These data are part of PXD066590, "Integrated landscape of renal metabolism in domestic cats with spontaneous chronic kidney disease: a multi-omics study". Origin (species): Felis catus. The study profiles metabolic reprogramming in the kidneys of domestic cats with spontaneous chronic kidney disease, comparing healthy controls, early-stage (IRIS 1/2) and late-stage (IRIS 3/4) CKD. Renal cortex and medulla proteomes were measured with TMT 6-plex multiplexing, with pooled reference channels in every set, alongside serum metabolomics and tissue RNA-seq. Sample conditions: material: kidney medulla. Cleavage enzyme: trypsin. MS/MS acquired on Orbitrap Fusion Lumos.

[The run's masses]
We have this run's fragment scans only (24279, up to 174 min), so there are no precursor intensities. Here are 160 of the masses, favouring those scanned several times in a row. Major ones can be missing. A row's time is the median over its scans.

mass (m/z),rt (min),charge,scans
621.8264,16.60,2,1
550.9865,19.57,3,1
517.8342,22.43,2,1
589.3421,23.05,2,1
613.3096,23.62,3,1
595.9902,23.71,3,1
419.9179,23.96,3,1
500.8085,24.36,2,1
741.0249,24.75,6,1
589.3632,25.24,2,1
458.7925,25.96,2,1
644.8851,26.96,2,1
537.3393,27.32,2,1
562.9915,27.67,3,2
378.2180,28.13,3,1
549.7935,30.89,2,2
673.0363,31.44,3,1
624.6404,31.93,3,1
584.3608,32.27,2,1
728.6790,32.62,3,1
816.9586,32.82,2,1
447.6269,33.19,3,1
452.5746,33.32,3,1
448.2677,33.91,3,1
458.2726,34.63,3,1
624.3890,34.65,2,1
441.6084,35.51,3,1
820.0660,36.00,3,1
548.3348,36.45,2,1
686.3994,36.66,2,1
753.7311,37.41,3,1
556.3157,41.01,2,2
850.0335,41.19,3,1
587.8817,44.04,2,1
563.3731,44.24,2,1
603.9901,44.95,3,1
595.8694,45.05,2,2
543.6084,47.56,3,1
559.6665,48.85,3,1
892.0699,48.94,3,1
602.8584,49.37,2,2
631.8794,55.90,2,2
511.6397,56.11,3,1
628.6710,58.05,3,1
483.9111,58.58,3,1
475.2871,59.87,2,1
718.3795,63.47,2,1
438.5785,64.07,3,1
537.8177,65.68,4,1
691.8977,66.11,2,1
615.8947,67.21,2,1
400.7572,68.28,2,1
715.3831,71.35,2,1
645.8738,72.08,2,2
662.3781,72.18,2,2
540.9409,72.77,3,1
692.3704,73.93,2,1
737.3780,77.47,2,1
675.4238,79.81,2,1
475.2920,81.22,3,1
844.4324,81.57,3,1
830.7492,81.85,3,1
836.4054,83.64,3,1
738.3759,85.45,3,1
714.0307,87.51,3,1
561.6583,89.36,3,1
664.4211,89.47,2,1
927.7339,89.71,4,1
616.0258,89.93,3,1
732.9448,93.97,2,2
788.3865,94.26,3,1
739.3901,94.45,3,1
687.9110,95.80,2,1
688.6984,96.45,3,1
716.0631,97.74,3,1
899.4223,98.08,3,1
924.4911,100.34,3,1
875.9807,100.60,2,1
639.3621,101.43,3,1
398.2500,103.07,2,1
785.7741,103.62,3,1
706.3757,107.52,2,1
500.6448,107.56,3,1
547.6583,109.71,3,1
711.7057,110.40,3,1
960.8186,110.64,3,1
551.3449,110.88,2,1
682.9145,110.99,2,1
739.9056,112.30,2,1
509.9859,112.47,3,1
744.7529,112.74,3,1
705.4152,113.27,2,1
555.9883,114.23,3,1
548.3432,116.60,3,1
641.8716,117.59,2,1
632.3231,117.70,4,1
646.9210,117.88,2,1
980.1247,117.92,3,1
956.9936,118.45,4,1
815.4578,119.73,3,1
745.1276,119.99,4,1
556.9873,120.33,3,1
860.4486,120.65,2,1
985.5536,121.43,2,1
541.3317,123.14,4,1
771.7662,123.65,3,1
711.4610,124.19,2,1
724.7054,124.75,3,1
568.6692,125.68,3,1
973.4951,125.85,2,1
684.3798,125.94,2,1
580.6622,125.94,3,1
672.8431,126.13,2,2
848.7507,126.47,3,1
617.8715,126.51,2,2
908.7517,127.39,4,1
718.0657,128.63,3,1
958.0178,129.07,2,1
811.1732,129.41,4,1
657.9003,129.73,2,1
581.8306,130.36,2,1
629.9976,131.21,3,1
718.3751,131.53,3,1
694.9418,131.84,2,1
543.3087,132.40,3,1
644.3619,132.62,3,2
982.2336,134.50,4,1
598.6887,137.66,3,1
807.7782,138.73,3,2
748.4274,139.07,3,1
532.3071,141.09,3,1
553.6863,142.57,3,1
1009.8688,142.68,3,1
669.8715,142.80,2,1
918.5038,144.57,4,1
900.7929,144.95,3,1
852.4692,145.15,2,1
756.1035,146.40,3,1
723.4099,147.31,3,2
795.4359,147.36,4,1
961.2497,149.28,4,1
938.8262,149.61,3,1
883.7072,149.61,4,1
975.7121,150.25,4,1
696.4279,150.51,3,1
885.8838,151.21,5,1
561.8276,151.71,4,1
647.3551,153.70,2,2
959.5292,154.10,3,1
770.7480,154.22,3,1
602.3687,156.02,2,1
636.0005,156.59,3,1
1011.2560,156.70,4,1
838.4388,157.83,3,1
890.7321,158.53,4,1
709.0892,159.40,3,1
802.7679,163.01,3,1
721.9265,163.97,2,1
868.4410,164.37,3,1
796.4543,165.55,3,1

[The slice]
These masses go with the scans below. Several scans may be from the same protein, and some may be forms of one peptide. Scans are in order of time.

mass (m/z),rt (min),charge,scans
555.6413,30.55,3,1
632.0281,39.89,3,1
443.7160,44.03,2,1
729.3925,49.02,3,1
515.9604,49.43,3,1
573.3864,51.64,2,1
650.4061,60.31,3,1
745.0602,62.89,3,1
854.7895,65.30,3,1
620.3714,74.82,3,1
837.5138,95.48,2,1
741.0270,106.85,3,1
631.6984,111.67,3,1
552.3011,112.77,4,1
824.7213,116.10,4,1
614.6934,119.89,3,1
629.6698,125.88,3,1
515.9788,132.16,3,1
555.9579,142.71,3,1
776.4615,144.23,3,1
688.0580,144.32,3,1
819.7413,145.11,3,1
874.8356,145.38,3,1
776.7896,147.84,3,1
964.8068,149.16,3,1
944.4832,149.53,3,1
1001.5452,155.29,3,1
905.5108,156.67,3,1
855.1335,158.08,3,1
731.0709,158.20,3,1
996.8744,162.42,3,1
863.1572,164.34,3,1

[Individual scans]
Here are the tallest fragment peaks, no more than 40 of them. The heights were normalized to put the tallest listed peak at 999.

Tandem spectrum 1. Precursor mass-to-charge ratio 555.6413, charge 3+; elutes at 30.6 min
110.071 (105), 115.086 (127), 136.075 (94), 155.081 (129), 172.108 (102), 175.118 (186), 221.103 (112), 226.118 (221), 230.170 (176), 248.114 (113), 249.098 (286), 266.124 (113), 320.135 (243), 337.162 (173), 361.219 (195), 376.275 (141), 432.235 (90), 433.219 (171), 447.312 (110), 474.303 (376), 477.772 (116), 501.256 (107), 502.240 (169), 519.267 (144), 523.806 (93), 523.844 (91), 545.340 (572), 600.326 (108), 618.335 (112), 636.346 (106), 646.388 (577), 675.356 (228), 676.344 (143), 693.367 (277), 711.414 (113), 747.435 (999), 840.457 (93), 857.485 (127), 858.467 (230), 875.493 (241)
Matches:
* QHALSVGPQTTALSVR, firm, 99%
Source protein: Collagen type XII alpha 1 chain (COL12A1, A0ABI7XGY5)
Interpreted peaks: 110.071 immonium H, 155.081 internal GP, 172.108 y(3)-H2O++, 175.118 y(1), 226.118 internal PQ, 248.114 b(2)-H2O, 249.098 b(2)-NH3, 266.124 b(2), 320.135 b(3)-NH3, 337.162 b(3), 361.219 y(3), 432.235 b(4)-H2O, 433.219 b(4)-NH3, 474.303 y(4), 477.772 y(9)-H2O++, 501.256 b(10)-H2O++, 519.267 b(5)-H2O, 545.340 y(5), 618.335 b(6)-H2O, 636.346 b(6), 646.388 y(6), 675.356 b(7)-H2O, 676.344 b(7)-NH3, 693.367 b(7), 747.435 y(7), 857.485 y(8)-H2O, 858.467 y(8)-NH3, 875.493 y(8)

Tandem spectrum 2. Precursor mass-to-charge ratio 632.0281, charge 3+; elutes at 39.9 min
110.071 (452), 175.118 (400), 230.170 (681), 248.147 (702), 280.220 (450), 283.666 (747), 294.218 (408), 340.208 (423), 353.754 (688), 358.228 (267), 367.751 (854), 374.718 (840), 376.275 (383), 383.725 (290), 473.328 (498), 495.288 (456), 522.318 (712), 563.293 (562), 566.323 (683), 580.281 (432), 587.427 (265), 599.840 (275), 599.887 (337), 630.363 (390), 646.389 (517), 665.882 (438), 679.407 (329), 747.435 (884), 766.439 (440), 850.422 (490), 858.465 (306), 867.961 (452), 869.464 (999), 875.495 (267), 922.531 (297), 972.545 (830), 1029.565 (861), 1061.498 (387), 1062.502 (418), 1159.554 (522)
Relative to scan 1, this peptide measures about 229.16 Da heavier. Shared peaks include that scan's y(1), y(6), y(7) and y(8). Moved by the same mass: scan 1's b(2) to 495.288, b(3) to 566.323, b(7) to 922.531.
Matches:
* (+229.16)-QHALSVGPQTTALSVR, firm, 99%
Source protein: Collagen type XII alpha 1 chain (COL12A1, A0ABI7XGY5)
Interpreted peaks: 110.071 immonium H, 175.118 y(1), 230.170 intact tag, 248.147 b(2)++, 283.666 b(3)++, 340.208 b(4)++, 358.228 b(1), 374.718 b(5)-H2O++, 383.725 b(5)++, 495.288 b(2), 566.323 b(3), 646.389 y(6), 679.407 b(4), 747.435 y(7), 766.439 b(5), 858.465 y(8)-NH3, 875.495 y(8), 922.531 b(7), 972.545 y(9), 1029.565 y(10)

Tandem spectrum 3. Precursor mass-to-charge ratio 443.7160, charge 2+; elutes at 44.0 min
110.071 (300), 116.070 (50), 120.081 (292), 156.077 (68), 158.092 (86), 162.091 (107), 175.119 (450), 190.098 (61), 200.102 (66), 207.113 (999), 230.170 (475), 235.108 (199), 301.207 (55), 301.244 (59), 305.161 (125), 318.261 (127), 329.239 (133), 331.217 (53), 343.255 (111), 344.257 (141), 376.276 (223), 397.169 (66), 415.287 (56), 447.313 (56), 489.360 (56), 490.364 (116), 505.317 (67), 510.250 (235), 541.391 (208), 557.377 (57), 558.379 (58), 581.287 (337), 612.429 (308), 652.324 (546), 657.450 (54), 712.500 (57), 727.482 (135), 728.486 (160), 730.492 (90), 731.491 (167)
Matches: none found

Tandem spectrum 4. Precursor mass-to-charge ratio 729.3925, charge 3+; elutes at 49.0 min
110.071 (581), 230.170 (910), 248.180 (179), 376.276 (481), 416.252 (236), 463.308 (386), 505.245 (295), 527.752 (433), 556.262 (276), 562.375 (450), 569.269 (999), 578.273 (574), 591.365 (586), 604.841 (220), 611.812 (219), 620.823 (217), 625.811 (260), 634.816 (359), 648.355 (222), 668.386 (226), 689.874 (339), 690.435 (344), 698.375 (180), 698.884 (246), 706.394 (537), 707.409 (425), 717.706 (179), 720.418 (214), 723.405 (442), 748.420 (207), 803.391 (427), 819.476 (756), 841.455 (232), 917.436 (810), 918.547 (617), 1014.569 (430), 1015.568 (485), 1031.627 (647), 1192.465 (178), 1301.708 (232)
Matches:
* (+229.16)-DVAC(+57.02)GANHTLVLDSQK(+229.16), firm, 99%
Source protein: Regulator of chromosome condensation 2 (RCC2, A0ABI8AE57)
Interpreted peaks: 110.071 immonium H, 230.170 intact tag, 376.276 y(1), 527.752 b(8)++, 569.269 b(9)-H2O++, 578.273 b(9)++, 591.365 y(3), 625.811 b(10)-H2O++, 634.816 b(10)++, 706.394 y(4), 803.391 b(6), 819.476 y(5), 917.436 b(7), 918.547 y(6), 1031.627 y(7)

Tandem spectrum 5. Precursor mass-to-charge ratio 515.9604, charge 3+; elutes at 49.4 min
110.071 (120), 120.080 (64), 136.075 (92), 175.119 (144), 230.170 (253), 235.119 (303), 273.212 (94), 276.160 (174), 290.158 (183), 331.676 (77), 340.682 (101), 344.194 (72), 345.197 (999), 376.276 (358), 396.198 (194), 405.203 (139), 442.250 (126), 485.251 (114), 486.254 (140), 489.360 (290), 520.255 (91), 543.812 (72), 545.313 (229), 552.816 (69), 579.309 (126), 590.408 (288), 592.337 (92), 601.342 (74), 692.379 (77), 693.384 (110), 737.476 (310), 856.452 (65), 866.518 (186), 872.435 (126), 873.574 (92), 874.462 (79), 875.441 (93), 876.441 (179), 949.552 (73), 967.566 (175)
Matches:
* (+229.16)-DPHTEFTLK(+229.16), firm, 99%
Source protein: Collagen type XII alpha 1 chain (COL12A1, A0ABI7XGY5)
Interpreted peaks: 110.071 immonium H, 120.080 immonium F, 230.170 intact tag, 235.119 internal PH, 290.158 b(3)++, 331.676 b(4)-H2O++, 340.682 b(4)++, 345.197 b(1), 376.276 y(1), 396.198 b(5)-H2O++, 405.203 b(5)++, 442.250 b(2), 489.360 y(2), 520.255 b(7)-H2O++, 543.812 y(7)-H2O++, 552.816 y(7)++, 579.309 b(3), 590.408 y(3), 592.337 y(8)-H2O++, 601.342 y(8)++, 737.476 y(4), 866.518 y(5), 949.552 y(6)-H2O, 967.566 y(6)

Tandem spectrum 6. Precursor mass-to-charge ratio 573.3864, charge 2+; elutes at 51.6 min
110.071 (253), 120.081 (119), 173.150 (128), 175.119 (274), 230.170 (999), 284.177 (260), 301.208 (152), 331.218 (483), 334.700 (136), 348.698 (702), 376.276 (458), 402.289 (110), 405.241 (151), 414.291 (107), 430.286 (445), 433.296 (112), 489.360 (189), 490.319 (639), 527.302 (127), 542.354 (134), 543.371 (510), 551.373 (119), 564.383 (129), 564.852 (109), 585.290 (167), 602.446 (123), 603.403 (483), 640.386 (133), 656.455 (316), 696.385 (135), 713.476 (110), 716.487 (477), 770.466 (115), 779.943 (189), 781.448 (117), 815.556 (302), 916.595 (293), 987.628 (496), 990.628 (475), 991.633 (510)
Matches:
* (+229.16)-TVIIGGK(+229.16), firm, 98%
Source protein: Alpha-1,4 glucan phosphorylase (PYGL, A0ABI7WQR6)
Interpreted peaks: 230.170 intact tag, 331.218 b(1), 376.276 y(1), 402.289 a(2), 430.286 b(2), 433.296 y(2), 490.319 y(3), 543.371 b(3), 564.383 parent-H2O++, 603.403 y(4), 656.455 b(4), 713.476 b(5), 716.487 y(5), 815.556 y(6)

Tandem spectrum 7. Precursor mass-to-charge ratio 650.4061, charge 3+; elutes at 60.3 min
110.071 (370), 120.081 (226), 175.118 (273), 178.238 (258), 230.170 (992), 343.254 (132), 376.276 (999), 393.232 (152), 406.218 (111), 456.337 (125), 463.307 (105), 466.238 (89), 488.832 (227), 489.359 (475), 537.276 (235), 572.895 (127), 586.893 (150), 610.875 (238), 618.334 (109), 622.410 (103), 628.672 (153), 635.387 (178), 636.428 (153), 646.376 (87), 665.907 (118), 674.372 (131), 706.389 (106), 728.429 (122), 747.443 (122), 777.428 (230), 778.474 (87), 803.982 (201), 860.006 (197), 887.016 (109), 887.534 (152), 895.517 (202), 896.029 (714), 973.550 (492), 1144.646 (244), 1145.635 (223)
Matches:
* (+229.16)-IIYK(+229.16)PVAGGESK(+229.16), firm, 99%
Source protein: Collagen type XII alpha 1 chain (COL12A1, A0ABI7XGY5)
Interpreted peaks: 230.170 intact tag, 343.254 b(1), 376.276 y(1), 456.337 b(2), 463.307 y(2), 488.832 b(4)++, 586.893 b(6)++, 622.410 b(7)++, 665.907 y(9)++, 706.389 y(5), 747.443 y(10)++, 777.428 y(6), 803.982 y(11)++, 973.550 y(8)

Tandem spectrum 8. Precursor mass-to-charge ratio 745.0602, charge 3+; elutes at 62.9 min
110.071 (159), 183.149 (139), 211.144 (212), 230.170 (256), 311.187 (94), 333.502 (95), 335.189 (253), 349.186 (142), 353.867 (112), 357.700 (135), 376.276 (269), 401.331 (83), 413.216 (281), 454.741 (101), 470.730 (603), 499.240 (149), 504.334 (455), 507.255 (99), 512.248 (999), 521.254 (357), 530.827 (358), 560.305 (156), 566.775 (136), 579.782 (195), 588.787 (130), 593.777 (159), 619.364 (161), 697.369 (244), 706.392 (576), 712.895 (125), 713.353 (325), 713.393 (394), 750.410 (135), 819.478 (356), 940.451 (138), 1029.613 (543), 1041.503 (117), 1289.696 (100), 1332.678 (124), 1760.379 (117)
Matches:
* (+229.16)-GC(+57.02)LHQDTYPLISDQK(+229.16), firm, 99%
Source protein: Epiplakin 1 (EPPK1, A0ABI7VST6)
Interpreted peaks: 110.071 immonium H, 183.149 internal PL-CO, 211.144 internal PL, 230.170 intact tag, 349.186 b(4)++, 376.276 y(1), 413.216 b(5)++, 470.730 b(6)++, 504.334 y(2), 512.248 b(7)-H2O++, 521.254 b(7)++, 560.305 b(3), 593.777 b(8)-H2O++, 619.364 y(3), 697.369 b(4), 706.392 y(4), 819.478 y(5), 940.451 b(6), 1029.613 y(7), 1041.503 b(7)

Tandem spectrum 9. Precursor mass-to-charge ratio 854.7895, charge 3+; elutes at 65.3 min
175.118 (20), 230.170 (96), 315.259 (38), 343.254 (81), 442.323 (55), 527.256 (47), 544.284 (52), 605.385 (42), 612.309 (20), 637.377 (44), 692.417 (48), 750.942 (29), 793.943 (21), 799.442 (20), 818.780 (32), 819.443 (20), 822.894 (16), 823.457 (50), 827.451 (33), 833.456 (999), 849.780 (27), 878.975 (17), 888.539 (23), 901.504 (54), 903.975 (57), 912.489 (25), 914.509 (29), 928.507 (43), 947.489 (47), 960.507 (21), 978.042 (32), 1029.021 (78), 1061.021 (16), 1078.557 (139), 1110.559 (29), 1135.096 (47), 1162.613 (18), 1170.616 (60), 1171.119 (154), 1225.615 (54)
Matches:
* (+229.16)-IVYSPVAGTRPSESM(+15.99)VVPGNTR, good, 90%
Source protein: Collagen type XII alpha 1 chain (COL12A1, A0ABI7XGY5)
Interpreted peaks: 175.118 y(1), 230.170 intact tag, 315.259 a(1), 343.254 b(1), 442.323 b(2), 527.256 y(5)-NH3, 544.284 y(5), 605.385 b(3), 637.377 b(10)++, 692.417 b(4), 793.943 b(13)++, 833.456 parent-CH4SO+++, 888.539 b(6), 912.489 y(9)-CH4SO, 960.507 b(16)++, 1029.021 y(20)-CH4SO++, 1061.021 y(20)++, 1078.557 b(19)-NH3++, 1110.559 y(21)++, 1135.096 b(20)-H2O++, 1225.615 y(12)-CH4SO

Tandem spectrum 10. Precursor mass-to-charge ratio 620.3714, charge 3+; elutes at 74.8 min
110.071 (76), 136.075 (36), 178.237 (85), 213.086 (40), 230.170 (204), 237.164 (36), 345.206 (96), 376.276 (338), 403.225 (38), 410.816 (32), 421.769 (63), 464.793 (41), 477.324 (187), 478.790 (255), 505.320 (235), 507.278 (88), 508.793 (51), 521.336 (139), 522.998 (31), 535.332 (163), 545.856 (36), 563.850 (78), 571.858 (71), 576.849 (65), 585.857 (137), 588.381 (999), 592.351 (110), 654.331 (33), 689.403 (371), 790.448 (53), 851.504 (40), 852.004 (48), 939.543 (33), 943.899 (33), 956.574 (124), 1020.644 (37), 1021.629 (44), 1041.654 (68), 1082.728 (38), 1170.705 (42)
Matches:
* (+229.16)-RITLENLTPDTK(+229.16), firm, 99%
Source protein: Collagen type XII alpha 1 chain (COL12A1, A0ABI7XGY5)
Interpreted peaks: 213.086 internal PD, 230.170 intact tag, 345.206 y(4)++, 376.276 y(1), 421.769 b(5)++, 477.324 y(2), 478.790 b(6)++, 535.332 b(7)++, 576.849 b(8)-H2O++, 585.857 b(8)++, 592.351 y(3), 689.403 y(4), 790.448 y(5), 939.543 b(6)-NH3, 956.574 b(6), 1170.705 b(8)

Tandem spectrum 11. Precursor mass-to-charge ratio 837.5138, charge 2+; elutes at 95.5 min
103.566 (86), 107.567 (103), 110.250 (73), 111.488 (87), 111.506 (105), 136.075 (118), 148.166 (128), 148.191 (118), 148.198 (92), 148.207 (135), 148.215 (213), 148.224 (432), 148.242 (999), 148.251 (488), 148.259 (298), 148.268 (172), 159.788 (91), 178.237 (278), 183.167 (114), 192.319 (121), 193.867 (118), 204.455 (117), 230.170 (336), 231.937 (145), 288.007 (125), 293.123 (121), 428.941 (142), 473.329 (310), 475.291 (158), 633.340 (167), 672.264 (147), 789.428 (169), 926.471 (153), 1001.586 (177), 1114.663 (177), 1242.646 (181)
Matches:
* (+229.16)-SGSTAVGVLISPK(+229.16), good, 90%
Source protein: protein-serine/threonine phosphatase (PPM1B, A0ABI7XXW5)
Interpreted peaks: 230.170 intact tag, 473.329 y(2), 633.340 b(5), 789.428 b(7), 1001.586 b(9), 1114.663 b(10)

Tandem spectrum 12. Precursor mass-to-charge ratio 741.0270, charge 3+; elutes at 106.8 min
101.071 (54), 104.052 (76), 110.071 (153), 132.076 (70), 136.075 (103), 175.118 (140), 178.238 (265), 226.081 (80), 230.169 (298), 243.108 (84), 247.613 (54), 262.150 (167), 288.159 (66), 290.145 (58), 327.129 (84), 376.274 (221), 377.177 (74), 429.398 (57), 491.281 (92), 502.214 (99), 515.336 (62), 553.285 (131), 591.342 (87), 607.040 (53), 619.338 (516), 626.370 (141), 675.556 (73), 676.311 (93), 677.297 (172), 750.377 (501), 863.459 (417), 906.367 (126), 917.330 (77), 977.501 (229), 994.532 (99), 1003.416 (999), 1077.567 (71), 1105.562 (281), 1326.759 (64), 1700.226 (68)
Matches:
* (+229.16)-FNQMLNQIPNDYHSN(+0.98)R, firm, 99%
Source protein: Collagen type XII alpha 1 chain (COL12A1, A0ABI7XGY5)
Interpreted peaks: 101.071 immonium Q, 104.052 immonium M, 110.071 immonium H, 136.075 immonium Y, 175.118 y(1), 230.169 intact tag, 243.108 internal NQ, 290.145 y(2), 327.129 internal PND, 377.177 y(3), 491.281 b(2), 502.214 y(8)++, 591.342 a(3), 619.338 b(3), 677.297 y(5), 750.377 b(4), 863.459 b(5), 906.367 y(7), 977.501 b(6), 1003.416 y(8), 1077.567 a(7), 1105.562 b(7)

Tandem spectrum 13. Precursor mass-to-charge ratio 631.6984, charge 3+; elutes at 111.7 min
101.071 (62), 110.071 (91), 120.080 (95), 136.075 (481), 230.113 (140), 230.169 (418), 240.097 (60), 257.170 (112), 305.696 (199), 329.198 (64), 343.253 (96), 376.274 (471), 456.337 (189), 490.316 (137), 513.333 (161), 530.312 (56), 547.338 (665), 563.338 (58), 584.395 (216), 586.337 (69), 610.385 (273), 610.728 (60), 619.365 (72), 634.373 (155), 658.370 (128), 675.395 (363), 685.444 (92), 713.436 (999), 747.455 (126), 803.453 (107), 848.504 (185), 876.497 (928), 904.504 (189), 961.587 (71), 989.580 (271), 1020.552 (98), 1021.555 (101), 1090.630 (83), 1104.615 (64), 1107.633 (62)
Matches:
* (+229.16)-ILQEYITQQGNK(+229.16), firm, 99%
Source protein: AP complex mu/sigma subunit domain-containing protein (AP1M2, A0ABI8AK83)
Interpreted peaks: 101.071 immonium Q, 136.075 immonium Y, 230.113 internal TQ, 230.169 intact tag, 343.253 b(1), 376.274 y(1), 456.337 b(2), 490.316 y(2), 530.312 y(3)-NH3, 547.338 y(3), 584.395 b(3), 658.370 y(4)-NH3, 675.395 y(4), 685.444 a(4), 713.436 b(4), 803.453 y(5), 848.504 a(5), 876.497 b(5), 904.504 y(6), 961.587 a(6), 989.580 b(6), 1090.630 b(7)

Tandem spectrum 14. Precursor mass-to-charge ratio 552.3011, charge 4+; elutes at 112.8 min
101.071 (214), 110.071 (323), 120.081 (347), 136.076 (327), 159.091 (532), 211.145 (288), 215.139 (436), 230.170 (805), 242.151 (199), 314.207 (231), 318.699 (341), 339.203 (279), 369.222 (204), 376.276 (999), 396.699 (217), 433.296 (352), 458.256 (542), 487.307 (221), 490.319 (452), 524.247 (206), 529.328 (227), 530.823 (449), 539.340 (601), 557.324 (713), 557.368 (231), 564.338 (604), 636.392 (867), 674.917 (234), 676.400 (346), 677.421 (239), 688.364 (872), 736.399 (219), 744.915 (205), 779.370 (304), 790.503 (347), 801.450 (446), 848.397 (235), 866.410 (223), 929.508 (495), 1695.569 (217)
Matches:
* (+229.16)-NNVMLQPLQSDTPYK(+229.16), good, 90%
Source protein: Collagen type XII alpha 1 chain (COL12A1, A0ABI7XGY5)
Interpreted peaks: 101.071 immonium Q, 136.076 immonium Y, 211.145 internal PL, 230.170 intact tag, 242.151 internal LQ, 318.699 y(3)++, 339.203 internal LQP, 369.222 y(4)++, 376.276 y(1), 458.256 b(2), 529.328 a(3), 539.340 y(2), 557.324 b(3), 636.392 y(3), 688.364 b(4), 801.450 b(5), 929.508 b(6)

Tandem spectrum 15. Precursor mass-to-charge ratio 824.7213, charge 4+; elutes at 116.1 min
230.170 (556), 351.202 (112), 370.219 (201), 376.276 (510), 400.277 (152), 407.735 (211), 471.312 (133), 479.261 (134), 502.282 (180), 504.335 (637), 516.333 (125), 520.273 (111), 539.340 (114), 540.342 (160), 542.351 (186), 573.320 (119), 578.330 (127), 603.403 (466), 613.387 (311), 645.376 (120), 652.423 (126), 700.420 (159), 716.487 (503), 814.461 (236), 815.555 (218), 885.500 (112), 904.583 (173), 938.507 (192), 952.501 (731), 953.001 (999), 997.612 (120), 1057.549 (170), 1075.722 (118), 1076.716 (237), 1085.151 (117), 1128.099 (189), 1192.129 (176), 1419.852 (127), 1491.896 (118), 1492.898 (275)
Matches:
* (+229.16)-AVAAASGGAGDAMETGK(+229.16)PGPVQVVLVQK(+229.16), firm, 99%
Source protein: GB1/RHD3-type G domain-containing protein (ATL3, A0ABI8AGG4)
Interpreted peaks: 230.170 intact tag, 351.202 internal PGPV, 376.276 y(1), 400.277 b(2), 471.312 b(3), 479.261 internal PGPVQ, 504.335 y(2), 516.333 internal TGK(+229.16), 542.351 b(4), 578.330 internal PGPVQV, 603.403 y(3), 613.387 b(5), 645.376 internal ETGK(+229.16), 700.420 b(6), 716.487 y(4), 814.461 b(8), 815.555 y(5), 885.500 b(9), 952.501 b(17)++, 953.001 b(17)++ iso1, 1057.549 b(11)

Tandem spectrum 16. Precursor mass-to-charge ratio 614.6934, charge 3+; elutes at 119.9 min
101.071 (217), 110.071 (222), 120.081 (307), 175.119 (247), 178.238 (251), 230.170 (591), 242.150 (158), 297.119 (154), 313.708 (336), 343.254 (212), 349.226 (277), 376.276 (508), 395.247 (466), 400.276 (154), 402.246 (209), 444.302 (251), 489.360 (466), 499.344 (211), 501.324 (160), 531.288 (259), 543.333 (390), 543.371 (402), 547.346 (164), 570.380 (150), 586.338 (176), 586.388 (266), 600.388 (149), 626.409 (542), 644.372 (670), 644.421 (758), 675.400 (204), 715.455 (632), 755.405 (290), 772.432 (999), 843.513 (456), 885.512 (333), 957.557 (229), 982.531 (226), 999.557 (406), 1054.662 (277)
Matches:
* (+229.16)-GIFQM(+15.99)VSGSTVLK(+229.16) picked at isotope +1, fair, 70%
Source protein: Complement C1q subcomponent subunit A (C1QA, A0ABI8A7P4), if the peptide is right
Interpreted peaks: 101.071 immonium Q, 120.081 immonium F, 230.170 intact tag, 376.276 y(1), 400.276 b(2), 489.360 y(2), 547.346 b(3), 675.400 b(4)

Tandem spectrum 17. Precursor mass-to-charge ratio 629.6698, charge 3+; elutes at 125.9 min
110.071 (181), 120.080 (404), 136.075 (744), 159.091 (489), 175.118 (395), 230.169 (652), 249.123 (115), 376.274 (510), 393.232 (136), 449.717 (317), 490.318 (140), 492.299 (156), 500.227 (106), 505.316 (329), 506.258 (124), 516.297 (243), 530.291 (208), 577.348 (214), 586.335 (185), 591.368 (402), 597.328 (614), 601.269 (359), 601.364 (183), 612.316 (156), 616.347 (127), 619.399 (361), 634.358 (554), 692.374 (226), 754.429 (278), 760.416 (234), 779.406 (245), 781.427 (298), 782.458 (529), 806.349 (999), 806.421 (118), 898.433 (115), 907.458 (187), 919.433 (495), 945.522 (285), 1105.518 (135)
Matches:
* (+229.16)-YLLYYYSDSNK(+229.16), firm, 99%
Source protein: a variant or close relative of Ig lambda variable (A0A291NHB4)
Interpreted peaks: 136.075 immonium Y, 230.169 intact tag, 376.274 y(1), 393.232 b(1), 490.318 y(2), 577.348 y(3), 619.399 b(3), 692.374 y(4), 779.406 y(5), 782.458 b(4), 945.522 b(5)

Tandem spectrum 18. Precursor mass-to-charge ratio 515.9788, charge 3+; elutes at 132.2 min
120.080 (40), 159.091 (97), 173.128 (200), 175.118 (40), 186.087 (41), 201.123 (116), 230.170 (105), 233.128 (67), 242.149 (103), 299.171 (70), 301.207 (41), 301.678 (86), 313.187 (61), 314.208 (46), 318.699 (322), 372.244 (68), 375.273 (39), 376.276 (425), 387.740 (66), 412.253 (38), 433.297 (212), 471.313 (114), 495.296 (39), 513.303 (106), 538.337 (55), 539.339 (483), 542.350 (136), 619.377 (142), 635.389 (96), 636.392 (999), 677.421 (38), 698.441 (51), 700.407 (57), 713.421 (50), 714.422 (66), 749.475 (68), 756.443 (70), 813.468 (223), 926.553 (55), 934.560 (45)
Matches:
* SLLQAVANLPYK(+229.16), firm, 99%
Source protein: Collagen type XII alpha 1 chain (COL12A1, A0ABI7XGY5)
Interpreted peaks: 173.128 a(2), 186.087 internal AN, 201.123 b(2), 230.170 intact tag, 242.149 internal LQ, 299.171 internal QAV, 313.187 internal LQA, 314.208 b(3), 318.699 y(3)++, 376.276 y(1), 412.253 internal LQAV, 495.296 b(5)-H2O, 513.303 b(5), 539.339 y(2), 636.392 y(3), 749.475 y(4), 934.560 y(6)

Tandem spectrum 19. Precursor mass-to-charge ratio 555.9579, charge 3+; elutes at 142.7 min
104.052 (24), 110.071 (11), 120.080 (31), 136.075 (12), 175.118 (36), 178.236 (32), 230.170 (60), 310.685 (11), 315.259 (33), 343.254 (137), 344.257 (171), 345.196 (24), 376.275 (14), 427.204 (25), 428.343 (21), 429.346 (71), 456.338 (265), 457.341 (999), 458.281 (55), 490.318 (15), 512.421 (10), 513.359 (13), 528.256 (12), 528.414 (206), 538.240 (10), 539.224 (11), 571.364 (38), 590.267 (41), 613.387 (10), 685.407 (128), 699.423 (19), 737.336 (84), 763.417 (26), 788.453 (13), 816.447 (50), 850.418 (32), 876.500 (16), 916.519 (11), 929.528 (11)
Matches:
* (+229.16)-DLINMLFYHDR, firm, 99%
Source protein: Alpha-1,4 glucan phosphorylase (PYGL, A0ABI7WQR6)
Interpreted peaks: 104.052 immonium M, 110.071 immonium H, 120.080 immonium F, 136.075 immonium Y, 175.118 y(1), 230.170 intact tag, 345.196 b(1), 427.204 y(3), 458.281 b(2), 571.364 b(3), 590.267 y(4), 685.407 b(4), 737.336 y(5), 788.453 a(5), 816.447 b(5), 850.418 y(6), 929.528 b(6)

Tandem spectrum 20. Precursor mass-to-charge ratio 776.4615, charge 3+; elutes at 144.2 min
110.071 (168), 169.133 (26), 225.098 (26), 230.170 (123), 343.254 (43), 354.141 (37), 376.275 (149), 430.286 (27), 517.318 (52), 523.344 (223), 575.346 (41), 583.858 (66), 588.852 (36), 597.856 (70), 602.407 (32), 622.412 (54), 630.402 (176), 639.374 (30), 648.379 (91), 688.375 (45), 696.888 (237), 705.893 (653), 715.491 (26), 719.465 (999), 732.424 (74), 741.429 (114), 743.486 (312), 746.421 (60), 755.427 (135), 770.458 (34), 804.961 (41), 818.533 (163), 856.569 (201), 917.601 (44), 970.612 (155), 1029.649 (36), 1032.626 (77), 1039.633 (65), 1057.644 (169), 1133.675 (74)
Matches:
* (+229.16)-LSSLLLNSHTDVVPVFK(+229.16), firm, 99%
Source protein: N-acyl-aliphatic-L-amino acid amidohydrolase (GFUS, A0ABI8A0W7)
Interpreted peaks: 110.071 immonium H, 225.098 internal SH, 230.170 intact tag, 343.254 b(1), 354.141 internal HTD, 376.275 y(1), 430.286 b(2), 517.318 b(3), 523.344 y(2), 588.852 b(9)-H2O++, 597.856 b(9)++, 602.407 a(4), 622.412 y(3), 630.402 b(4), 639.374 b(10)-H2O++, 648.379 b(10)++, 696.888 b(11)-H2O++, 705.893 b(11)++, 715.491 a(5), 719.465 y(4), 743.486 b(5), 746.421 b(12)-H2O++, 755.427 b(12)++, 770.458 parent-H2O+++, 804.961 b(13)++, 818.533 y(5), 856.569 b(6), 917.601 y(6), 970.612 b(7), 1029.649 a(8), 1032.626 y(7), 1039.633 b(8)-H2O, 1057.644 b(8), 1133.675 y(8)

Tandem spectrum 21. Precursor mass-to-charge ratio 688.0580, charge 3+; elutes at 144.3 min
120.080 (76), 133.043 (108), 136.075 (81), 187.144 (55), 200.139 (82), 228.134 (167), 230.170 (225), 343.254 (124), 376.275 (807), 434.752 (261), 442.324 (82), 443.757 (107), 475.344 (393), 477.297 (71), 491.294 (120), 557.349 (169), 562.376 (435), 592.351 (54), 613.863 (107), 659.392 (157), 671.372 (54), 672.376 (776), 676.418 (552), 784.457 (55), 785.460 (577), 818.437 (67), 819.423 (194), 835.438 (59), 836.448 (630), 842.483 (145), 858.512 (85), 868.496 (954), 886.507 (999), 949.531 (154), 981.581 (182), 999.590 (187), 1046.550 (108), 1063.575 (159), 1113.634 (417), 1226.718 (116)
Matches:
* (+229.16)-IVDDLTINLC(+57.02)NSVK(+229.16), firm, 99%
Source protein: Collagen type XII alpha 1 chain (COL12A1, A0ABI7XGY5)
Interpreted peaks: 133.043 immonium C(cam), 200.139 internal IN-CO, 228.134 internal IN, 230.170 intact tag, 343.254 b(1), 376.275 y(1), 442.324 b(2), 475.344 y(2), 557.349 b(3), 562.376 y(3), 659.392 y(4)-NH3, 672.376 b(4), 676.418 y(4), 785.460 b(5), 818.437 y(5)-H2O, 819.423 y(5)-NH3, 836.448 y(5), 858.512 a(6), 868.496 b(6)-H2O, 886.507 b(6), 949.531 y(6), 981.581 b(7)-H2O, 999.590 b(7), 1046.550 y(7)-NH3, 1063.575 y(7), 1113.634 b(8), 1226.718 b(9)

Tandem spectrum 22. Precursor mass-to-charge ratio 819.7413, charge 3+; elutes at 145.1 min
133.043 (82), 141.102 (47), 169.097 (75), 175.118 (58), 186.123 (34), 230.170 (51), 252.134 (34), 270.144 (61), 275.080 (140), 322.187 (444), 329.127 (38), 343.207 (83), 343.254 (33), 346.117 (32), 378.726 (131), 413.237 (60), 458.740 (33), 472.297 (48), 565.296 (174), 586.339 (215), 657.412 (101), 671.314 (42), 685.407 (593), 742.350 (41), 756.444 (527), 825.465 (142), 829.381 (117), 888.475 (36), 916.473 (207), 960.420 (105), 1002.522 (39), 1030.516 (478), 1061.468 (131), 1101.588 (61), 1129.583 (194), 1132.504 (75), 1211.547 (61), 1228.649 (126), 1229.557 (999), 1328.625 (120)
Matches:
* (+229.16)-LEGGVAC(+57.02)NVVPATMSASFDFR, firm, 99%
Source protein: N-acyl-aliphatic-L-amino acid amidohydrolase (GFUS, A0ABI8A0W7)
Interpreted peaks: 133.043 immonium C(cam), 141.102 internal PA-CO, 169.097 internal PA, 175.118 y(1), 230.170 intact tag, 252.134 internal PAT-H2O, 270.144 internal PAT, 275.080 internal C(+57.02)N, 322.187 y(2), 343.254 b(1), 346.117 internal AC(+57.02)N, 472.297 b(2), 586.339 b(4), 657.412 a(5), 671.314 y(5), 685.407 b(5), 742.350 y(6), 756.444 b(6), 829.381 y(7), 888.475 a(7), 916.473 b(7), 960.420 y(8), 1002.522 a(8), 1030.516 b(8), 1061.468 y(9), 1101.588 a(9), 1129.583 b(9), 1132.504 y(10), 1211.547 y(11)-H2O, 1228.649 b(10), 1229.557 y(11), 1328.625 y(12)

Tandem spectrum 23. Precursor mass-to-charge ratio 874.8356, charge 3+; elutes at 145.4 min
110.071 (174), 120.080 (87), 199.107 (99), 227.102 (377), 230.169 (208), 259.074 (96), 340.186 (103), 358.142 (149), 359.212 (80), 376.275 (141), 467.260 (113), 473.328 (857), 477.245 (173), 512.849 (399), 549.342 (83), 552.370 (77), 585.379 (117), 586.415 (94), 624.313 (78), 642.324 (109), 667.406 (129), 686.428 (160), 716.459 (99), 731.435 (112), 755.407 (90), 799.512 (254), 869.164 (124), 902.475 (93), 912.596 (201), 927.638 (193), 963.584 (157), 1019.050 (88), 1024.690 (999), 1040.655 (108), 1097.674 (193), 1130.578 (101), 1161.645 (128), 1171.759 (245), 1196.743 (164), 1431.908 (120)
Matches:
* (+229.16)-EILTLLQGVHQGAGFQDIPK(+229.16), firm, 99%
Source protein: Translin (TSN, A0ABI7WKY2)
Interpreted peaks: 110.071 immonium H, 120.080 immonium F, 230.169 intact tag, 359.212 b(1), 376.275 y(1), 473.328 y(2), 585.379 b(3), 586.415 y(3), 667.406 b(10)++, 686.428 b(4), 731.435 b(11)++, 799.512 b(5), 869.164 parent-NH3+++, 912.596 b(6), 1019.050 b(17)++, 1040.655 b(7), 1097.674 b(8), 1161.645 y(9), 1196.743 b(9)

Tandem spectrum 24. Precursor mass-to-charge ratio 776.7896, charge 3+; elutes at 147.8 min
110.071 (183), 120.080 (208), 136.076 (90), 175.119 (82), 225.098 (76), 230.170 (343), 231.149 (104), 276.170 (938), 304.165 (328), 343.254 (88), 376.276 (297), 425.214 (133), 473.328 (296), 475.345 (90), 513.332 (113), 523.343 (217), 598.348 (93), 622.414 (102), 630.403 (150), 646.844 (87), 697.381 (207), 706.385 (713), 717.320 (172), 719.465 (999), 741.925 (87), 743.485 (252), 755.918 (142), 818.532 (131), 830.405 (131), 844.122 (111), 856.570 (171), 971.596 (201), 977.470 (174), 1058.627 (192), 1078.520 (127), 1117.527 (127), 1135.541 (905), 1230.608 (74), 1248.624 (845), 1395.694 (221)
Compared with scan 20, this peptide measures about 0.98 Da heavier. Recurring here: scan 20's b(4), b(5), b(6), y(1), y(2), y(3), y(4) and y(5). Shifted by that mass, divided by the ion's charge: scan 20's b(7) to 971.596, b(8) to 1058.627, b(9)++ to 598.348, b(11)++ to 706.385, b(12)++ to 755.918.
Matches:
* (+229.16)-LSSLLLN(+0.98)SHTDVVPVFK(+229.16), firm, 99%
Source protein: N-acyl-aliphatic-L-amino acid amidohydrolase (GFUS, A0ABI8A0W7)
Interpreted peaks: 110.071 immonium H, 120.080 immonium F, 225.098 internal SH, 230.170 intact tag, 343.254 b(1), 376.276 y(1), 523.343 y(2), 598.348 b(9)++, 622.414 y(3), 630.403 b(4), 697.381 b(11)-H2O++, 706.385 b(11)++, 719.465 y(4), 743.485 b(5), 755.918 b(12)++, 818.532 y(5), 856.570 b(6), 971.596 b(7), 1058.627 b(8)

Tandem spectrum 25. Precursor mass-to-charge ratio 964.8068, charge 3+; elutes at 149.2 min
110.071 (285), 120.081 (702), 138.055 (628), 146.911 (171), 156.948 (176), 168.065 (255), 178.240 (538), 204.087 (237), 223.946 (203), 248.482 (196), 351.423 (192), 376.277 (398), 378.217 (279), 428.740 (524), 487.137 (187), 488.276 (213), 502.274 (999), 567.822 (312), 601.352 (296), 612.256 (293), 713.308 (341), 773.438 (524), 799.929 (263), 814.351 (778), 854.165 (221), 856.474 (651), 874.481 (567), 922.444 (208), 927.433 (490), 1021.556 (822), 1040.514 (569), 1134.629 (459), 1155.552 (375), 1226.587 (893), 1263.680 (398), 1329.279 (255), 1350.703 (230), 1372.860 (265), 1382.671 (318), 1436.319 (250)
Matches:
* (+229.16)-GQVSTATFLESC(+57.02)GVADLITTC(+57.02)YGGR, firm, 99%
Source protein: Glycerol-3-phosphate dehydrogenase [NAD(+)] (GPD1L, A0ABI7WYZ4)
Interpreted peaks: 120.081 immonium F, 601.352 b(4), 612.256 y(5), 713.308 y(6), 773.438 b(6), 814.351 y(7), 856.474 b(7)-H2O, 874.481 b(7), 927.433 y(8), 1021.556 b(8), 1040.514 y(9), 1134.629 b(9), 1155.552 y(10), 1226.587 y(11), 1263.680 b(10), 1350.703 b(11), 1382.671 y(13)

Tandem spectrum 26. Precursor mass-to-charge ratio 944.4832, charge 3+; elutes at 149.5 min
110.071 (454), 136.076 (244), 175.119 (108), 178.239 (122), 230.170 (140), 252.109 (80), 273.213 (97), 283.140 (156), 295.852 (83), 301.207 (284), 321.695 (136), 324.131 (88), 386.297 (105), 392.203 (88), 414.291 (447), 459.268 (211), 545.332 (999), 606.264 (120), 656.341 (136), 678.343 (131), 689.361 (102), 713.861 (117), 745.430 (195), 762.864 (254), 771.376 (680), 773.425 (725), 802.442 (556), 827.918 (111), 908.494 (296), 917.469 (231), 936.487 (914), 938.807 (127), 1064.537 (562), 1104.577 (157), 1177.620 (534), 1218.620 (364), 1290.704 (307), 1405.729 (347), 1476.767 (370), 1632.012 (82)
Matches:
* (+229.16)-AIMPMYPANHADIIFDITEGNLR, firm, 99%
Source protein: Fibulin-1 (FBLN1, A0ABI7Y0U6)
Interpreted peaks: 110.071 immonium H, 136.076 immonium Y, 175.119 y(1), 230.170 intact tag, 252.109 internal NH, 273.213 a(1), 283.140 internal PAN, 301.207 b(1), 324.131 internal HAD, 386.297 a(2), 414.291 b(2), 459.268 y(4), 545.332 b(3), 606.264 internal PANHAD, 678.343 b(10)++, 689.361 y(6), 713.861 b(11)++, 745.430 a(5), 762.864 b(12)-NH3++, 771.376 b(12)++, 773.425 b(5), 802.442 y(7), 827.918 b(13)++, 908.494 a(6), 917.469 y(8), 936.487 b(6), 938.807 parent-NH3+++, 1064.537 y(9), 1104.577 b(8), 1177.620 y(10), 1218.620 b(9), 1290.704 y(11), 1405.729 y(12), 1476.767 y(13)

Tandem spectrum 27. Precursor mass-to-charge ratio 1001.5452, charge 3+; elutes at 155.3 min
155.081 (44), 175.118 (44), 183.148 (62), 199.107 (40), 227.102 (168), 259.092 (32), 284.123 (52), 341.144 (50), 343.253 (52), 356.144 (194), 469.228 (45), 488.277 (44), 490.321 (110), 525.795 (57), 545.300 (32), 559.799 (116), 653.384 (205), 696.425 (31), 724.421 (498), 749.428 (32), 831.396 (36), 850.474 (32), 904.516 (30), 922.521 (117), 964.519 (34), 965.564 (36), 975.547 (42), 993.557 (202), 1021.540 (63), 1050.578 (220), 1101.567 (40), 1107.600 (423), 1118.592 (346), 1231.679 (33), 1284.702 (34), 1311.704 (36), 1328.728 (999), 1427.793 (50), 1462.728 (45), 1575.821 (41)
Matches:
* (+229.16)-LFYAPTAGGPEELVPIPGNTNYAILR, firm, 99%
Source protein: Collagen type XII alpha 1 chain (COL12A1, A0ABI7XGY5)
Interpreted peaks: 155.081 internal GP, 175.118 y(1), 199.107 internal PT, 227.102 internal PE, 259.092 internal EE, 284.123 internal GPE, 341.144 internal GGPE, 343.253 b(1), 356.144 internal PEE, 469.228 internal PEEL, 490.321 b(2), 559.799 y(10)++, 653.384 b(3), 696.425 a(4), 724.421 b(4), 749.428 y(6), 850.474 y(7), 904.516 b(6)-H2O, 922.521 b(6), 964.519 y(8), 965.564 a(7), 975.547 b(7)-H2O, 993.557 b(7), 1021.540 y(9), 1050.578 b(8), 1101.567 y(10)-NH3, 1107.600 b(9), 1118.592 y(10), 1231.679 y(11), 1311.704 y(12)-NH3, 1328.728 y(12), 1427.793 y(13), 1462.728 b(12), 1575.821 b(13)

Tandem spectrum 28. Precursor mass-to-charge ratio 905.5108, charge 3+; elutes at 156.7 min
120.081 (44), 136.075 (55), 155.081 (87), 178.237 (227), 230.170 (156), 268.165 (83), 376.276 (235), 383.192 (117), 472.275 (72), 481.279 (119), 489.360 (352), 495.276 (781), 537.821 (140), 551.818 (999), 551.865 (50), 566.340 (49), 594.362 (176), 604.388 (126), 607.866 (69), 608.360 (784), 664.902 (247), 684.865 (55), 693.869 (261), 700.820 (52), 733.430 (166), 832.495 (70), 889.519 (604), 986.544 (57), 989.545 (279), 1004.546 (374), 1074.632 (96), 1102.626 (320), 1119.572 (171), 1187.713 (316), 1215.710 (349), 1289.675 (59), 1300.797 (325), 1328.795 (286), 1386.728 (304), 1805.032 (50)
Matches:
* (+229.16)-RVPFMELIIPGLDN(+0.98)GVEDLK(+229.16), firm, 99%
Source protein: Sulfotransferase (LOC101086557, A0ABI7X3L8)
Interpreted peaks: 120.081 immonium F, 155.081 internal PG, 230.170 intact tag, 268.165 internal IPG, 376.276 y(1), 383.192 internal PGLD, 489.360 y(2), 495.276 b(6)++, 551.818 b(7)++, 604.388 y(3), 608.360 b(8)++, 664.902 b(9)++, 684.865 y(11)-H2O++, 693.869 y(11)++, 733.430 y(4), 832.495 y(5), 889.519 y(6), 986.544 y(7)-H2O, 989.545 b(6), 1004.546 y(7), 1074.632 a(7), 1102.626 b(7), 1119.572 y(8), 1187.713 a(8), 1215.710 b(8), 1289.675 y(10), 1300.797 a(9), 1328.795 b(9), 1386.728 y(11)

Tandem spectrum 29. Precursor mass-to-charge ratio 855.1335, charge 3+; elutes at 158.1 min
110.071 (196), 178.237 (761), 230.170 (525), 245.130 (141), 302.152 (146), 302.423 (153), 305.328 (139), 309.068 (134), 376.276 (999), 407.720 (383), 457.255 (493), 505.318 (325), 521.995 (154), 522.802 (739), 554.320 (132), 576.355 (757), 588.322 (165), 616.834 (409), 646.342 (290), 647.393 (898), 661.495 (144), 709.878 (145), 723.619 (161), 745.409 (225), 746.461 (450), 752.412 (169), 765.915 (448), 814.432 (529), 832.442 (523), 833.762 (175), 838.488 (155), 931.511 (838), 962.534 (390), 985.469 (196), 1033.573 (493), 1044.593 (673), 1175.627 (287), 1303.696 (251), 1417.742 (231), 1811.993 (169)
Matches:
* (+229.16)-MGIDVSVLMGANIASEVAAEK(+229.16), firm, 99%
Source protein: Glycerol-3-phosphate dehydrogenase [NAD(+)] (GPD1L, A0ABI7WYZ4)
Interpreted peaks: 230.170 intact tag, 245.130 internal LM, 302.152 internal LMG, 376.276 y(1), 505.318 y(2), 576.355 y(3), 646.342 b(4), 647.393 y(4), 745.409 b(5), 746.461 y(5), 814.432 b(6)-H2O, 832.442 b(6), 931.511 b(7), 962.534 y(7), 1033.573 y(8), 1044.593 b(8), 1175.627 b(9), 1303.696 b(11), 1417.742 b(12)

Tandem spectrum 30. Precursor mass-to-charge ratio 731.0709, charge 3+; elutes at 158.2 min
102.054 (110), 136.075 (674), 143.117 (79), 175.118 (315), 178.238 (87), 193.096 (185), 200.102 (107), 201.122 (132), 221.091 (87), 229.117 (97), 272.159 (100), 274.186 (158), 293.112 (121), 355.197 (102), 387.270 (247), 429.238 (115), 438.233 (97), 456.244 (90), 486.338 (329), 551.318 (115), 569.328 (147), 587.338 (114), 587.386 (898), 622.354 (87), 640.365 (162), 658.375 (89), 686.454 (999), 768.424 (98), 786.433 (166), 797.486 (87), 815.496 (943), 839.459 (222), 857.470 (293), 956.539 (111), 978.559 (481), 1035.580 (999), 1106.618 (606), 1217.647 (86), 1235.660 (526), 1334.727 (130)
Matches:
* TGLTTLAQAVEAGYEVTVLVR, firm, 99%
Source protein: NAD(P)-binding domain-containing protein (BLVRB, A0ABI8AMI3)
Interpreted peaks: 102.054 immonium E, 136.075 immonium Y, 175.118 y(1), 193.096 internal GY-CO, 200.102 internal AQ, 201.122 internal VT, 221.091 internal GY, 229.117 internal VE, 272.159 b(3), 274.186 y(2), 293.112 internal YE, 355.197 b(4)-H2O, 387.270 y(3), 456.244 b(5)-H2O, 486.338 y(4), 569.328 b(6)-H2O, 587.338 b(6), 587.386 y(5), 640.365 b(7)-H2O, 658.375 b(7), 686.454 y(6), 768.424 b(8)-H2O, 786.433 b(8), 797.486 y(7)-H2O, 815.496 y(7), 839.459 b(9)-H2O, 857.470 b(9), 956.539 b(10), 978.559 y(8), 1035.580 y(9), 1106.618 y(10), 1217.647 y(11)-H2O, 1235.660 y(11), 1334.727 y(12)

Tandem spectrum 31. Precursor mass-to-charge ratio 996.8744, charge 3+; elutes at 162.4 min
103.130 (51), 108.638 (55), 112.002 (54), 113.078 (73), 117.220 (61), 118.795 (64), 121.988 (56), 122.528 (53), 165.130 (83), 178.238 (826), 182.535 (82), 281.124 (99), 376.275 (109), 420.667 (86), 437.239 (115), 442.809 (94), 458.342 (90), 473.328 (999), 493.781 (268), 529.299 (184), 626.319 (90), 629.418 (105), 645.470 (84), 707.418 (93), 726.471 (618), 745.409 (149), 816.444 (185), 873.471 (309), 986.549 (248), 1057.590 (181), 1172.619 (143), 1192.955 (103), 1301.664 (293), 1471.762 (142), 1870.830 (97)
Matches:
* (+229.16)-IC(+57.02)ELAGLADEVASVYQSNLPGVPK(+229.16), firm, 99%
Source protein: Caspase recruitment domain-containing protein (MAVS, A0ABI8AKZ1)
Interpreted peaks: 376.275 y(1), 473.328 y(2), 629.418 y(4), 726.471 y(5), 745.409 b(4), 816.444 b(5), 873.471 b(6), 986.549 b(7), 1057.590 b(8), 1172.619 b(9), 1301.664 b(10), 1471.762 b(12)

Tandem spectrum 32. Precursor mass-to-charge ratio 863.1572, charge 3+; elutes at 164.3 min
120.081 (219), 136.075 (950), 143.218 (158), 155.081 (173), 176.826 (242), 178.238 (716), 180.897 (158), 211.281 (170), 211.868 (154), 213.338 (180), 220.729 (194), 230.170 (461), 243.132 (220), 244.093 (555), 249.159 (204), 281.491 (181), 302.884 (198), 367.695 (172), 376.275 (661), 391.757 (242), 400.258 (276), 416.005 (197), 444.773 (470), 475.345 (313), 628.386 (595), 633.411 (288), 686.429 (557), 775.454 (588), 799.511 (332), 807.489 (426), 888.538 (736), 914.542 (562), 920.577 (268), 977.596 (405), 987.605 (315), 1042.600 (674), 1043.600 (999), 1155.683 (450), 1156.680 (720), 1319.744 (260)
Matches:
* (+229.16)-ADIVFLVDGSYSIGIANFVK(+229.16) picked at isotope +1, good, 90%
Source protein: Collagen type XII alpha 1 chain (COL12A1, A0ABI7XGY5)
Interpreted peaks: 120.081 immonium F, 136.075 immonium Y, 230.170 intact tag, 376.275 y(1), 475.345 y(2), 628.386 b(4), 775.454 b(5), 807.489 y(5), 888.538 b(6), 920.577 y(6), 977.596 y(7), 987.605 b(7)

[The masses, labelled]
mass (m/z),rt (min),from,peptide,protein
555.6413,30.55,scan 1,QHALSVGPQTTALSVR,COL12A1
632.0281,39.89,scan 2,(+229.16)-QHALSVGPQTTALSVR,COL12A1
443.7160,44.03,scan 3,unlabelled,-
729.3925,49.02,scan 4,(+229.16)-DVAC(+57.02)GANHTLVLDSQK(+229.16),RCC2
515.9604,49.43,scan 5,(+229.16)-DPHTEFTLK(+229.16),COL12A1
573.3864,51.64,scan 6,(+229.16)-TVIIGGK(+229.16),PYGL
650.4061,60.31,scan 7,(+229.16)-IIYK(+229.16)PVAGGESK(+229.16),COL12A1
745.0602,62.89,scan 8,(+229.16)-GC(+57.02)LHQDTYPLISDQK(+229.16),EPPK1
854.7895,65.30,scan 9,(+229.16)-IVYSPVAGTRPSESM(+15.99)VVPGNTR,COL12A1
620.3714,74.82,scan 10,(+229.16)-RITLENLTPDTK(+229.16),COL12A1
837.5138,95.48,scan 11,(+229.16)-SGSTAVGVLISPK(+229.16),PPM1B
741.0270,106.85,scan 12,(+229.16)-FNQMLNQIPNDYHSN(+0.98)R,COL12A1
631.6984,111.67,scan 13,(+229.16)-ILQEYITQQGNK(+229.16),AP1M2
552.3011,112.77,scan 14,(+229.16)-NNVMLQPLQSDTPYK(+229.16),COL12A1
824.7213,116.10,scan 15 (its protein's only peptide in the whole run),(+229.16)-AVAAASGGAGDAMETGK(+229.16)PGPVQVVLVQK(+229.16),ATL3 (rests on one peptide)
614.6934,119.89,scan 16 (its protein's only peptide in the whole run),(+229.16)-GIFQM(+15.99)VSGSTVLK(+229.16) picked at isotope +1 (uncertain),"C1QA, if the peptide is right (rests on one peptide)"
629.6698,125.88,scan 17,(+229.16)-YLLYYYSDSNK(+229.16),a variant or close relative of Ig lambda variable (A0A291NHB4)
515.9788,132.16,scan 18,SLLQAVANLPYK(+229.16),COL12A1
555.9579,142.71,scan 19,(+229.16)-DLINMLFYHDR,PYGL
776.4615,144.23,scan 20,(+229.16)-LSSLLLNSHTDVVPVFK(+229.16),GFUS
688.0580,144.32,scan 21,(+229.16)-IVDDLTINLC(+57.02)NSVK(+229.16),COL12A1
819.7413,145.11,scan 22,(+229.16)-LEGGVAC(+57.02)NVVPATMSASFDFR,GFUS
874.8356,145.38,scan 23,(+229.16)-EILTLLQGVHQGAGFQDIPK(+229.16),TSN
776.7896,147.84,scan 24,(+229.16)-LSSLLLN(+0.98)SHTDVVPVFK(+229.16),GFUS
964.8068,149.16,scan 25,(+229.16)-GQVSTATFLESC(+57.02)GVADLITTC(+57.02)YGGR,GPD1L
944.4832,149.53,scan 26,(+229.16)-AIMPMYPANHADIIFDITEGNLR,FBLN1
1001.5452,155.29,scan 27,(+229.16)-LFYAPTAGGPEELVPIPGNTNYAILR,COL12A1
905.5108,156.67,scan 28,(+229.16)-RVPFMELIIPGLDN(+0.98)GVEDLK(+229.16),Sulfotransferase (A0ABI7X3L8)
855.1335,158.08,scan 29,(+229.16)-MGIDVSVLMGANIASEVAAEK(+229.16),GPD1L
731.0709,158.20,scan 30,TGLTTLAQAVEAGYEVTVLVR,BLVRB
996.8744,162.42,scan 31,(+229.16)-IC(+57.02)ELAGLADEVASVYQSNLPGVPK(+229.16),MAVS
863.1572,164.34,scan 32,(+229.16)-ADIVFLVDGSYSIGIANFVK(+229.16) picked at isotope +1,COL12A1

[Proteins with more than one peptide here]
- Scans 1, 2, 5, 7, 9, 10, 12, 14, 18, 21, 27 and 32: 11 peptides of Collagen type XII alpha 1 chain (COL12A1, A0ABI7XGY5). These scans cover residues 377-392, 439-458, 487-495, 755-766, 776-787, 1261-1272, 1367-1380, 1875-1900, 1965-1986, 2077-2091 and 2922-2937 of its 3062 residues.
- Scans 6 and 19: 2 peptides of Alpha-1,4 glucan phosphorylase (PYGL, A0ABI7WQR6). These scans cover residues 603-609 and 761-771 of its 879 residues.
- Scans 20, 22 and 24: 2 peptides of N-acyl-aliphatic-L-amino acid amidohydrolase (GFUS, A0ABI8A0W7). These scans cover residues 122-138 and 306-326 of its 458 residues.
- Scans 25 and 29: 2 peptides of Glycerol-3-phosphate dehydrogenase [NAD(+)] (GPD1L, A0ABI7WYZ4). These scans cover residues 142-162 and 247-271 of its 351 residues.